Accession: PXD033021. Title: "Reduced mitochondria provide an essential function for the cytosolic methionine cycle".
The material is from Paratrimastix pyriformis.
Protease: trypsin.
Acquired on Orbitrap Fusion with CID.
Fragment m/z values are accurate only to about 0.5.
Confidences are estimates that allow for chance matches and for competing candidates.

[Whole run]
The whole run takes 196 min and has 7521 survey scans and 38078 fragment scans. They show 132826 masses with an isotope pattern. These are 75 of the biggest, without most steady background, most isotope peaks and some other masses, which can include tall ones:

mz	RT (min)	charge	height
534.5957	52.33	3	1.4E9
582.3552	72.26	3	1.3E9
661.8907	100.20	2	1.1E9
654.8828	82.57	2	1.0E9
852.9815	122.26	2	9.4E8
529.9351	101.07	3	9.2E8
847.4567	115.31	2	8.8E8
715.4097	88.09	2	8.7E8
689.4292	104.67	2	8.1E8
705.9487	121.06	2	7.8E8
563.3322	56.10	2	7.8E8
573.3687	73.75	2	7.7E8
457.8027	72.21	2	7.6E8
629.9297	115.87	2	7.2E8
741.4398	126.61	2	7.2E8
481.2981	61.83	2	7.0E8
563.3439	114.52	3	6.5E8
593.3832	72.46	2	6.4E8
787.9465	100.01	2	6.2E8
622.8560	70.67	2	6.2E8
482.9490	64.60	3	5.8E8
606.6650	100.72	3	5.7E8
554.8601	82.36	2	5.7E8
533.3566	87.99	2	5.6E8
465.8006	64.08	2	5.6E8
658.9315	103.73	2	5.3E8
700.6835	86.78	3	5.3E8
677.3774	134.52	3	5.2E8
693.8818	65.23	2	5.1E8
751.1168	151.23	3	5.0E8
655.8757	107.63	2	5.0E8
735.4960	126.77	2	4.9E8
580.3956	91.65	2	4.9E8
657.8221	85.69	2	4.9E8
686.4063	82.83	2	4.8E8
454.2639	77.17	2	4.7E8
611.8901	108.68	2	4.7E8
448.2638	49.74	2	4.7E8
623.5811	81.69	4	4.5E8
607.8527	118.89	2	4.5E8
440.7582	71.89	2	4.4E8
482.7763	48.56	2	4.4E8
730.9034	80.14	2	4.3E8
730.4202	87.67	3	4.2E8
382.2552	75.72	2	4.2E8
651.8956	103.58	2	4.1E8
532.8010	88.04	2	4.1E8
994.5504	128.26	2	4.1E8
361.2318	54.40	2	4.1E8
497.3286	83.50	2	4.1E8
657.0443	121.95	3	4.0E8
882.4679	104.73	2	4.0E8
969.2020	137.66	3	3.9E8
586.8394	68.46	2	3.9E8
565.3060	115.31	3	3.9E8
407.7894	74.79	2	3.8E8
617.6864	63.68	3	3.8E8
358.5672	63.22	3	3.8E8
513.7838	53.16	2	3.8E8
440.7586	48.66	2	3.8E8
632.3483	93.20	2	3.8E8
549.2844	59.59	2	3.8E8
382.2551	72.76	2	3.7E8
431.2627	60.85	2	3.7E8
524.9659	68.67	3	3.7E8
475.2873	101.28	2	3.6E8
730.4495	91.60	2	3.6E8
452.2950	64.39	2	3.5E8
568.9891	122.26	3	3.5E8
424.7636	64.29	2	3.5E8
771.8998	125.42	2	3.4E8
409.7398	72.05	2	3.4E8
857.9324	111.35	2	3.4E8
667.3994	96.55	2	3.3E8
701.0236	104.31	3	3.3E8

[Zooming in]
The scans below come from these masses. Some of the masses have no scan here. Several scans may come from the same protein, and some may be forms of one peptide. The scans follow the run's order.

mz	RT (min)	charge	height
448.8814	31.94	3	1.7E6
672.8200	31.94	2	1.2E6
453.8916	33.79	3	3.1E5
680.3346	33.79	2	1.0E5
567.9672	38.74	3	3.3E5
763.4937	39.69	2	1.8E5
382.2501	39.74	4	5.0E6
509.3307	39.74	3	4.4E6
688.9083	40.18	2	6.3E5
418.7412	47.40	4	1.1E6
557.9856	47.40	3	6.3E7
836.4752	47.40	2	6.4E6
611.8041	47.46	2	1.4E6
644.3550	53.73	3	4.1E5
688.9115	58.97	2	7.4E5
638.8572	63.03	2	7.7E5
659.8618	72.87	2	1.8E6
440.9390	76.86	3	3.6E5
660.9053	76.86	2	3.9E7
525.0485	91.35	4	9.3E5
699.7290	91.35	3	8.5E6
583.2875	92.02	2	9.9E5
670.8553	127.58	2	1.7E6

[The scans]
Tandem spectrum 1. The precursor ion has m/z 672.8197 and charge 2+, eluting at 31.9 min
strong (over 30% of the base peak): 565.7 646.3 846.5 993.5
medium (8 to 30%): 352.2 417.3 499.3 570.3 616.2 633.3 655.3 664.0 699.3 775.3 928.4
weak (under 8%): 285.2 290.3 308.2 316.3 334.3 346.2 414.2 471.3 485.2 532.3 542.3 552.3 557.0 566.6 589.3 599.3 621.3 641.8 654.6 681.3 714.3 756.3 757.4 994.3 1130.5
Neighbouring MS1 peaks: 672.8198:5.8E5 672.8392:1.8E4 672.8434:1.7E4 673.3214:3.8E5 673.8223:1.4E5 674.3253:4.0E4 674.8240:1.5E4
Putative peptide: LTHFAEGGDAGNR
How sure: 99%
Also possible: none
Source protein: Multisubstrate pseudouridine synthase 7 (PAPYR_1242, A0ABQ8USG0)
Fragment ions: b3-H2O 334.3, y3 346.2, b3 352.2, y4 417.3, a4 471.3, b4 499.3, y5 532.3, a5 542.3, b5-H2O 552.3, y11++ 565.7, b5 570.3, y6 589.3, y12++ 616.2, y7 646.3, parent-H2O++ 664.0, b6-H2O 681.3, b6 699.3, b7 756.3, y8 775.3, y9 846.5, b9 928.4, y10 993.5, y10 M+1 994.3, y11 1130.5

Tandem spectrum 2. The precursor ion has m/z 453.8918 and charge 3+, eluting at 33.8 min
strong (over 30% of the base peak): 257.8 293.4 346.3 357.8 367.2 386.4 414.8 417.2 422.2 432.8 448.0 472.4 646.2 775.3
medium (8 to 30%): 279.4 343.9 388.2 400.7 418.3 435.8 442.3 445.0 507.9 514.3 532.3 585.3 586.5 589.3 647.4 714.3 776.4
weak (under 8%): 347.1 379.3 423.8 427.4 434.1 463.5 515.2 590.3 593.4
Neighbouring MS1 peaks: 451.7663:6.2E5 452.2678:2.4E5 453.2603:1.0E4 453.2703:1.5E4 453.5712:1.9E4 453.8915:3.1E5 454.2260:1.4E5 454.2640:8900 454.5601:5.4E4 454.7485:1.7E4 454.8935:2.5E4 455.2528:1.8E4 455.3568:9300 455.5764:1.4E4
Relative to scan 1, this peptide measures about 15.03 Da heavier. The peaks in common include scan 1's y3, y4, y5, y6, y7 and y8. Moved by the same mass: that scan's b3 to 367.2 (b1 here), b4 to 514.3 (b2 here), b5 to 585.3 (b3 here), b6 to 714.3 (b4 here).
Putative peptide: (tmt)-HFAEGGDAGNR
How sure: 99%
Also possible: none
Source protein: Multisubstrate pseudouridine synthase 7 (PAPYR_1242, A0ABQ8USG0)
Fragment ions: b2++ 257.8, b3++ 293.4, y3 346.3, b4++ 357.8, b1 367.2, y8-H2O++ 379.3, b5++ 386.4, y8++ 388.2, b6++ 414.8, y4 417.2, y4 M+1 418.3, y9++ 423.8, parent-H2O+++ 448.0, b7++ 472.4, b8++ 507.9, b2 514.3, y5 532.3, b3 585.3, y6 589.3, y6 M+1 590.3, b10++ 593.4, y7 646.2, y7 M+1 647.4, b4 714.3, y8 775.3, y8 M+1 776.4

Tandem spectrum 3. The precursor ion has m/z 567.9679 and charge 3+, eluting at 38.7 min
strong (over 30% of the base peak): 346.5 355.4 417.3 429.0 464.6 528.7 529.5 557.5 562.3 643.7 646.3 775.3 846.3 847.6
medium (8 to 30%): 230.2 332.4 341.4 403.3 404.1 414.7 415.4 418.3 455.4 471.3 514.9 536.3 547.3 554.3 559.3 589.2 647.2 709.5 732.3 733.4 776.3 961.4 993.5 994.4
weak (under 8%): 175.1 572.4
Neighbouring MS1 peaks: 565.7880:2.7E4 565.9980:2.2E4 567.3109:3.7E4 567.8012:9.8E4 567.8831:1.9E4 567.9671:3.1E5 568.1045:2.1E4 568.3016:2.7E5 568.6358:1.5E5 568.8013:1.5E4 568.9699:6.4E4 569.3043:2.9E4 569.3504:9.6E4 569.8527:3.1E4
Relative to scan 2, the neutral mass is about 342.23 Da heavier. Shared peaks include scan 2's y4, y6, y7 and y8. Shifted by that mass, divided by the ion's charge: that scan's b1 to 709.5 (b4 here), b2++ to 429.0 (b5++ here), b3++ to 464.6 (b6++ here), b4++ to 528.7 (b7++ here), b5++ to 557.5 (b8++ here).
Putative peptide: (tmt)-KLTHFAEGGDAGNR
How sure: 85%
Also possible: K(tmt)LTHFAEGGDAGNR (10%)
The peaks do not settle the modification site.
Source protein: Multisubstrate pseudouridine synthase 7 (PAPYR_1242, A0ABQ8USG0)
Fragment ions for the first candidate: y1 175.1, b4++ 355.4, y9-H2O++ 414.7, y4 417.3, y4 M+1 418.3, b5++ 429.0, b6++ 464.6, b2 471.3, b7++ 528.7, b8++ 557.5, parent-H2O+++ 562.3, b3 572.4, y6 589.2, b10++ 643.7, y7 646.3, y7 M+1 647.2, b4 709.5, y8 775.3, y8 M+1 776.3, y9 846.3, y10 993.5, y10 M+1 994.4

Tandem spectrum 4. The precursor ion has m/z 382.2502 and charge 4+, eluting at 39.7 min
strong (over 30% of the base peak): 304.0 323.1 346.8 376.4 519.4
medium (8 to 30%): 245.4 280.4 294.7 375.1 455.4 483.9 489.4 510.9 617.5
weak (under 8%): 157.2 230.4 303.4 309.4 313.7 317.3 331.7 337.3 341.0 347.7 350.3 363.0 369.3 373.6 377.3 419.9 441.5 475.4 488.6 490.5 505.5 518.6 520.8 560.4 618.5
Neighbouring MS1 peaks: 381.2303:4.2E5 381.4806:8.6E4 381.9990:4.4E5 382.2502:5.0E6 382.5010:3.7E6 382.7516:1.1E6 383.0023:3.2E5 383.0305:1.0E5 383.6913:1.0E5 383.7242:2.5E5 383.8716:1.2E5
Putative peptide: (tmt)-K(tmt)HNAGALK(tmt)
How sure: 99%
Also possible: none
Source protein: Multisubstrate pseudouridine synthase 7 (PAPYR_1242, A0ABQ8USG0)
Fragment ions: y2++ 245.4, b4+++ 304.0, b5+++ 323.1, b6+++ 346.8, b2++ 363.0, y1 376.4, y1 M+1 377.3, b3++ 419.9, b4++ 455.4, b5++ 483.9, y2 489.4, y2 M+1 490.5, b6++ 519.4, y3 560.4, y4 617.5, y4 M+1 618.5

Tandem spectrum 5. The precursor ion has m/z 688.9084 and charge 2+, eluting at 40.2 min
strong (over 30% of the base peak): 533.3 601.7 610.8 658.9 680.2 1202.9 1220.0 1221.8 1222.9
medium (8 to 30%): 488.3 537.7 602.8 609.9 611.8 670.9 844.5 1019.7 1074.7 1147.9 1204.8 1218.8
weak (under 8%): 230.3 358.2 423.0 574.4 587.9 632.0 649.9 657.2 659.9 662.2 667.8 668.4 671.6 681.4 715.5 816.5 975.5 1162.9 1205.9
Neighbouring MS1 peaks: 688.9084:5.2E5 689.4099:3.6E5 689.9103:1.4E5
Putative peptide: (tmt)-QK(tmt)EMVQR
How sure: 85%
Also possible: none
Source protein: Multisubstrate pseudouridine synthase 7 (PAPYR_1242, A0ABQ8USG0)
Fragment ions: b1 358.2, b4++ 488.3, y4 533.3, b5++ 537.7, y5 662.2, parent-H2O++ 680.2, b2 715.5, a3 816.5, b3 844.5, b4 975.5, y6 1019.7, b5 1074.7, b6 1202.9

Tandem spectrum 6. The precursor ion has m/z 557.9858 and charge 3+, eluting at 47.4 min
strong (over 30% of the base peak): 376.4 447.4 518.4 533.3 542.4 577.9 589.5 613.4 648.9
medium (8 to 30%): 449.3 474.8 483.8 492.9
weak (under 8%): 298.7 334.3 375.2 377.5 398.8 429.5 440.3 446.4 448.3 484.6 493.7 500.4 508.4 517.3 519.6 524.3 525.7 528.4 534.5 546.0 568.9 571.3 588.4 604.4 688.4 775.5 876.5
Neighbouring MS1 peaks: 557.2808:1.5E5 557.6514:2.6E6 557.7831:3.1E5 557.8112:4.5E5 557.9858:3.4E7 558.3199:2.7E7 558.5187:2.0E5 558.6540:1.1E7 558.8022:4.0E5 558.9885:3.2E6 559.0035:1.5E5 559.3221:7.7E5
Putative peptide: (tmt)-ASHAAETSVAAAK(tmt)
How sure: 99%
Also possible: none
Source protein: Multisubstrate pseudouridine synthase 7 (PAPYR_1242, A0ABQ8USG0)
Fragment ions: y1 376.4, y1 M+1 377.5, b6++ 398.8, b7-H2O++ 440.3, y2 447.4, y2 M+1 448.3, b7++ 449.3, b8-H2O++ 483.8, b8++ 492.9, y3 518.4, y3 M+1 519.6, b9-H2O++ 533.3, b9++ 542.4, b10-H2O++ 568.9, b10++ 577.9, y4 589.5, b11-H2O++ 604.4, b11++ 613.4, b12++ 648.9, y5 688.4, y6 775.5

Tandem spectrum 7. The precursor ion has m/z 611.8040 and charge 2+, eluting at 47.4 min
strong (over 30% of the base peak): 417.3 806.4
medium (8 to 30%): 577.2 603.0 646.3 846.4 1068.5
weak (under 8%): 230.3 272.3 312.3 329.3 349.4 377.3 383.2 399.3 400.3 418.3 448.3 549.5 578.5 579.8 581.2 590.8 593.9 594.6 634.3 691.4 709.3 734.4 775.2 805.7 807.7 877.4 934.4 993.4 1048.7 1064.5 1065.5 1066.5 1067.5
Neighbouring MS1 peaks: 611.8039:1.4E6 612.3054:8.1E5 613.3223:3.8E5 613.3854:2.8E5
Against scan 1, this peptide measures about 122.03 Da lighter. The peaks in common include that scan's y4, y7 and y9. Shifted by that mass: that scan's b4 to 377.3 (b1 here), b5 to 448.3 (b2 here), b6 to 577.2 (b3 here), b7 to 634.3 (b4 here), b9 to 806.4 (b6 here).
Putative peptide: (tmt)-FAEGGDAGNR
How sure: 99%
Also possible: none
Source protein: Multisubstrate pseudouridine synthase 7 (PAPYR_1242, A0ABQ8USG0)
Fragment ions: a1 349.4, b1 377.3, y4-NH3 400.3, y4 417.3, y4 M+1 418.3, b2 448.3, b3 577.2, parent-H2O++ 603.0, b4 634.3, y7 646.3, b5 691.4, b6 806.4, y9 846.4, b7 877.4, b8 934.4, b9 1048.7

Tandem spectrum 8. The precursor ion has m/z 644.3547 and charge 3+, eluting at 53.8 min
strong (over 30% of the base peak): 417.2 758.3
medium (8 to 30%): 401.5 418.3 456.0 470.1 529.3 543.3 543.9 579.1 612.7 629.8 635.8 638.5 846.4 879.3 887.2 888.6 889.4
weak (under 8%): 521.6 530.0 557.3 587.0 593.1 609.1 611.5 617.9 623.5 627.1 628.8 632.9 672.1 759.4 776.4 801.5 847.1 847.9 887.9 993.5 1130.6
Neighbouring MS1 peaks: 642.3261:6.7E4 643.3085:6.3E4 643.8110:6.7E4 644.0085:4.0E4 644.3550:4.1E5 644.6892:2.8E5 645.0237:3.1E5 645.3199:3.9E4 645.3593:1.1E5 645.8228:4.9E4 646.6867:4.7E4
Compared with scan 3, this peptide measures about 229.16 Da heavier. Recurring here: that scan's y4, y9 and y10. Moved by the same mass, divided by the ion's charge: scan 3's b3 to 801.5, b4++ to 470.1, b5++ to 543.3, b6++ to 579.1, b8++ to 672.1.
Putative peptide: (tmt)-K(tmt)LTHFAEGGDAGNR
How sure: 99%
Also possible: none
Source protein: Multisubstrate pseudouridine synthase 7 (PAPYR_1242, A0ABQ8USG0)
Fragment ions: b3++ 401.5, y4 417.2, y4 M+1 418.3, b4++ 470.1, b5++ 543.3, b6++ 579.1, parent-H2O+++ 638.5, b8++ 672.1, b10++ 758.3, b3 801.5, y9 846.4, b13++ 879.3, y10 993.5, y11 1130.6

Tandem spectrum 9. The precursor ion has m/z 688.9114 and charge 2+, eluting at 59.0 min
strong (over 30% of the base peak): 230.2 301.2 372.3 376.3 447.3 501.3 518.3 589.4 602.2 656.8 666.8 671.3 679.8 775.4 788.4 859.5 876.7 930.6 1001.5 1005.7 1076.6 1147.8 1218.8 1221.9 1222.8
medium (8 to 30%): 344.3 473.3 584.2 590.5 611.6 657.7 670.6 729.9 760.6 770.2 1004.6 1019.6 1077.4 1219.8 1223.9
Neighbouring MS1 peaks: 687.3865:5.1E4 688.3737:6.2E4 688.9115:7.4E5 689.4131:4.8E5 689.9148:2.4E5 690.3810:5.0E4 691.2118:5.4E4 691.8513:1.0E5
Relative to scan 6, this peptide measures about 295.13 Da lighter. Shared peaks include scan 6's y1, y2, y3, y4 and y6.
Putative peptide: (tmt)-AAETSVAAAK(tmt)
How sure: 99%
Also possible: none
Source protein: Multisubstrate pseudouridine synthase 7 (PAPYR_1242, A0ABQ8USG0)
Fragment ions: b1 301.2, a2 344.3, b2 372.3, y1 376.3, y2 447.3, a3 473.3, b3 501.3, y3 518.3, y4 589.4, y4 M+1 590.5, b4 602.2, b5-H2O 671.3, parent-H2O++ 679.8, y6 775.4, b6 788.4, b7 859.5, y7 876.7, b8 930.6, b9 1001.5, y8 1005.7, y9 1076.6

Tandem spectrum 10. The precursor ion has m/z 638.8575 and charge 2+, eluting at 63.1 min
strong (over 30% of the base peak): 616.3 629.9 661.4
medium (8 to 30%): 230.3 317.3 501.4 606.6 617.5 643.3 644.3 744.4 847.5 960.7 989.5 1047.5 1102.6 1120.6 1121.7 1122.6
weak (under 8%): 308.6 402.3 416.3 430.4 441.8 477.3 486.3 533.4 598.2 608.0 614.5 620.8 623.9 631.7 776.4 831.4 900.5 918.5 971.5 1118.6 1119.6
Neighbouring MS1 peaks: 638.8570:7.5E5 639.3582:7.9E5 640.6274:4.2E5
Putative peptide: (tmt)-SLADQSSALR
How sure: 99%
Also possible: none
Source protein: DUF2428 domain-containing protein (PAPYR_1217, A0ABQ8UUE0)
Fragment ions: b1 317.3, a2 402.3, b2 430.4, b3 501.4, y5 533.4, b4 616.3, parent-H2O++ 629.9, y6-H2O 643.3, y6-NH3 644.3, y6 661.4, b5 744.4, y7 776.4, b6 831.4, y8 847.5, b7-H2O 900.5, b7 918.5, y9 960.7, b8-H2O 971.5, b8 989.5, b9 1102.6

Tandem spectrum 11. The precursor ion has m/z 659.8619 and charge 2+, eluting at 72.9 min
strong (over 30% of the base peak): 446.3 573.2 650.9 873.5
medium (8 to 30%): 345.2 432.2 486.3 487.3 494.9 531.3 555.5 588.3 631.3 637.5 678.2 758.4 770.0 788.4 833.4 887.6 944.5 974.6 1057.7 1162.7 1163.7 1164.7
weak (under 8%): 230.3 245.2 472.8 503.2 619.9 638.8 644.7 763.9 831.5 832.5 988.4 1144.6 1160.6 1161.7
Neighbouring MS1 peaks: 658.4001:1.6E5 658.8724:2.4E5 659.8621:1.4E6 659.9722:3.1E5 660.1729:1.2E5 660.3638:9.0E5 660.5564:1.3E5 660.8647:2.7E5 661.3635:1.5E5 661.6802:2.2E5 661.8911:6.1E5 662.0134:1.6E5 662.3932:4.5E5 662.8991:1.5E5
Putative peptide: (tmt)-DSVGAVDAISR
How sure: 99%
Also possible: none
Source protein: Multisubstrate pseudouridine synthase 7 (PAPYR_1242, A0ABQ8USG0)
Fragment ions: y2-NH3 245.2, b1 345.2, b2 432.2, y4 446.3, a3 503.2, b3 531.3, b4 588.3, parent-H2O++ 650.9, b6 758.4, y8 788.4, b7 873.5, y9 887.6, b8 944.5, y10 974.6, b9 1057.7, b10 1144.6

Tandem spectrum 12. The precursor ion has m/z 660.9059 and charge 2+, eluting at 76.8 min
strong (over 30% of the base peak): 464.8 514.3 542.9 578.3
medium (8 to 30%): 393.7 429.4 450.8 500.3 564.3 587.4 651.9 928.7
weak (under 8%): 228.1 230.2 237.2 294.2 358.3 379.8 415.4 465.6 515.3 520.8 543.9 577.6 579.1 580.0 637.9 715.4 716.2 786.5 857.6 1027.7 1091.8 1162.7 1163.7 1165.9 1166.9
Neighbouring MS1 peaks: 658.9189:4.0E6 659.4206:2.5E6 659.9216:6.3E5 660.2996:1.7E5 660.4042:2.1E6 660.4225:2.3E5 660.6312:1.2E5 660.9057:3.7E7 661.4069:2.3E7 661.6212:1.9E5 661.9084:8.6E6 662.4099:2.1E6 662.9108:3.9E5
Putative peptide: (tmt)-K(tmt)QAAAVGAF
How sure: 99%
Also possible: none
Source protein: Multisubstrate pseudouridine synthase 7 (PAPYR_1242, A0ABQ8USG0)
Fragment ions: y2 237.2, y3 294.2, b4++ 429.4, b5++ 464.8, b6++ 514.3, b7++ 542.9, b8++ 578.3, b1 587.4, parent-H2O++ 651.9, b3 786.5, b4 857.6, b5 928.7, b6 1027.7

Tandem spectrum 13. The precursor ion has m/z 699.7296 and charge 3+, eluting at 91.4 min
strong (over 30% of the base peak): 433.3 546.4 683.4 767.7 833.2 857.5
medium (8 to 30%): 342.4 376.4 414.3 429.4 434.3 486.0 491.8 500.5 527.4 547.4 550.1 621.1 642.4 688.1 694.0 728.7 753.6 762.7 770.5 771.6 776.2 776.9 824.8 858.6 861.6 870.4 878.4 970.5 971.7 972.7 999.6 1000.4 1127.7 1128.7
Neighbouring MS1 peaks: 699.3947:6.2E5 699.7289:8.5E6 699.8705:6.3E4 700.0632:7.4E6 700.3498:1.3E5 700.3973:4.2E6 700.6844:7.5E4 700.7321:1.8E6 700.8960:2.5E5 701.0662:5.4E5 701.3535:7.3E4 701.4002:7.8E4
Putative peptide: (tmt)-IALDNNEQISSHLGK(tmt)
How sure: 99%
Also possible: none
Source protein: Multisubstrate pseudouridine synthase 7 (PAPYR_1242, A0ABQ8USG0)
Fragment ions: y4++ 342.4, b2 414.3, y6++ 429.4, y2 433.3, y2 M+1 434.3, y7++ 486.0, b7++ 500.5, b3 527.4, y3 546.4, y3 M+1 547.4, y8++ 550.1, b9++ 621.1, b4 642.4, y4 683.4, parent-H2O+++ 694.0, y11++ 728.7, y5 770.5, y5 M+1 771.6, b12++ or y12-H2O++ 776.9, b13++ 833.2, y6 857.5, y6 M+1 858.6, b14++ 861.6, b6 870.4, y14++ 878.4, y7 970.5, b7 999.6, b7 M+1 1000.4, b8 1127.7, b8 M+1 1128.7

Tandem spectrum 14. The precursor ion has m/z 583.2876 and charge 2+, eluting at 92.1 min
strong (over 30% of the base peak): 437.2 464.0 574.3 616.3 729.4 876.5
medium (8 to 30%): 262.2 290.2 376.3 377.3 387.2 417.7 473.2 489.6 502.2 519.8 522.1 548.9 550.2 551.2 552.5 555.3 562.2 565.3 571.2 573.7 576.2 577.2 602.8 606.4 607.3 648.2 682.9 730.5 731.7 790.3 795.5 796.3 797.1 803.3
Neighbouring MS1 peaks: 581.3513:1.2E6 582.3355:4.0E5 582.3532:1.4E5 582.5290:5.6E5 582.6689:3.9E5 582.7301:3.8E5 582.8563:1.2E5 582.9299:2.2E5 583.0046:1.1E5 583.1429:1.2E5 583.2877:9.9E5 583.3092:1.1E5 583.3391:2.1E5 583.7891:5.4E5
Putative peptide: C(cam)EFINDLVR
How sure: 99%
Also possible: none
Source protein: Multisubstrate pseudouridine synthase 7 (PAPYR_1242, A0ABQ8USG0)
Fragment ions: b2 290.2, y3 387.2, b3 437.2, y4 502.2, b4 550.2, parent-H2O++ 574.3, y5 616.3, y6 729.4, y6 M+1 730.5, y7 876.5

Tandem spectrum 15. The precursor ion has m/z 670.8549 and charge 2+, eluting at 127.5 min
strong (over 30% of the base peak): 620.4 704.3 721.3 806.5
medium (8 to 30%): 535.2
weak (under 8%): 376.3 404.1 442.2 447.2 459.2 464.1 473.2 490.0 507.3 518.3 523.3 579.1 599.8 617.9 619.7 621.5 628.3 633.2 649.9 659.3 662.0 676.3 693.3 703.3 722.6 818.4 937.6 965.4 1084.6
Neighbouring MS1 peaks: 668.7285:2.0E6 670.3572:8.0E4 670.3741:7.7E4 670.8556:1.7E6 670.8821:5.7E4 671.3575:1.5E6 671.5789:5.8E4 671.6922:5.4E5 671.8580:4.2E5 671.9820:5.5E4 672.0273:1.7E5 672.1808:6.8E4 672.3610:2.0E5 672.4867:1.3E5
Putative peptide: AANFMWPFK(tmt)
How sure: 99%
Also possible: none
Source protein: Multisubstrate pseudouridine synthase 7 (PAPYR_1242, A0ABQ8USG0)
Fragment ions: y1 376.3, b4 404.1, b5-NH3 518.3, y2 523.3, b5 535.2, y3 620.4, y3 M+1 621.5, parent-H2O++ 662.0, a6 693.3, b6-H2O 703.3, b6-NH3 704.3, b6 721.3, y4 806.5, b7 818.4, y5 937.6, b8 965.4

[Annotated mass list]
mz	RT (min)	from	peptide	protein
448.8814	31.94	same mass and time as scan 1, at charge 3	LTHFAEGGDAGNR	Multisubstrate pseudouridine synthase 7 (A0ABQ8USG0)
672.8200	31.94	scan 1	LTHFAEGGDAGNR	Multisubstrate pseudouridine synthase 7 (A0ABQ8USG0)
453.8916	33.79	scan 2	(tmt)-HFAEGGDAGNR	Multisubstrate pseudouridine synthase 7 (A0ABQ8USG0)
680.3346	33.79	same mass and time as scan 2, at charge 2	(tmt)-HFAEGGDAGNR	Multisubstrate pseudouridine synthase 7 (A0ABQ8USG0)
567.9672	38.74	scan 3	(tmt)-KLTHFAEGGDAGNR (site uncertain)	Multisubstrate pseudouridine synthase 7 (A0ABQ8USG0)
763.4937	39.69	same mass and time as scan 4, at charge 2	(tmt)-K(tmt)HNAGALK(tmt)	Multisubstrate pseudouridine synthase 7 (A0ABQ8USG0)
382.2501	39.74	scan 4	(tmt)-K(tmt)HNAGALK(tmt)	Multisubstrate pseudouridine synthase 7 (A0ABQ8USG0)
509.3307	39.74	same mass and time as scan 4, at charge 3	(tmt)-K(tmt)HNAGALK(tmt)	Multisubstrate pseudouridine synthase 7 (A0ABQ8USG0)
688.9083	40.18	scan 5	(tmt)-QK(tmt)EMVQR	Multisubstrate pseudouridine synthase 7 (A0ABQ8USG0)
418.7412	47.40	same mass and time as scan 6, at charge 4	(tmt)-ASHAAETSVAAAK(tmt)	Multisubstrate pseudouridine synthase 7 (A0ABQ8USG0)
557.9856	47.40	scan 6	(tmt)-ASHAAETSVAAAK(tmt)	Multisubstrate pseudouridine synthase 7 (A0ABQ8USG0)
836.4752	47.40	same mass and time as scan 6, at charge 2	(tmt)-ASHAAETSVAAAK(tmt)	Multisubstrate pseudouridine synthase 7 (A0ABQ8USG0)
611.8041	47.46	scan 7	(tmt)-FAEGGDAGNR	Multisubstrate pseudouridine synthase 7 (A0ABQ8USG0)
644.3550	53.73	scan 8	(tmt)-K(tmt)LTHFAEGGDAGNR	Multisubstrate pseudouridine synthase 7 (A0ABQ8USG0)
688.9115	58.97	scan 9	(tmt)-AAETSVAAAK(tmt)	Multisubstrate pseudouridine synthase 7 (A0ABQ8USG0)
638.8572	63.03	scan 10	(tmt)-SLADQSSALR	DUF2428 domain-containing protein (A0ABQ8UUE0)
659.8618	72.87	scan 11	(tmt)-DSVGAVDAISR	Multisubstrate pseudouridine synthase 7 (A0ABQ8USG0)
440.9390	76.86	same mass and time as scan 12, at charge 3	(tmt)-K(tmt)QAAAVGAF	Multisubstrate pseudouridine synthase 7 (A0ABQ8USG0)
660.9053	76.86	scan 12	(tmt)-K(tmt)QAAAVGAF	Multisubstrate pseudouridine synthase 7 (A0ABQ8USG0)
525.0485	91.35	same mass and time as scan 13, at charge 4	(tmt)-IALDNNEQISSHLGK(tmt)	Multisubstrate pseudouridine synthase 7 (A0ABQ8USG0)
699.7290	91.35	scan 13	(tmt)-IALDNNEQISSHLGK(tmt)	Multisubstrate pseudouridine synthase 7 (A0ABQ8USG0)
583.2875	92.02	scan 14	C(cam)EFINDLVR	Multisubstrate pseudouridine synthase 7 (A0ABQ8USG0)
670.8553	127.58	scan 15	AANFMWPFK(tmt)	Multisubstrate pseudouridine synthase 7 (A0ABQ8USG0)

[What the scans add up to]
- Scans 1, 2, 3, 4, 5, 6, 7, 8, 9, 11, 12, 13, 14 and 15: 13 peptides of Multisubstrate pseudouridine synthase 7 (PAPYR_1242, A0ABQ8USG0). These scans cover residues 237-247, 671-678, 684-690, 697-718, 804-818, 841-849 and 860-882 of its 885 residues.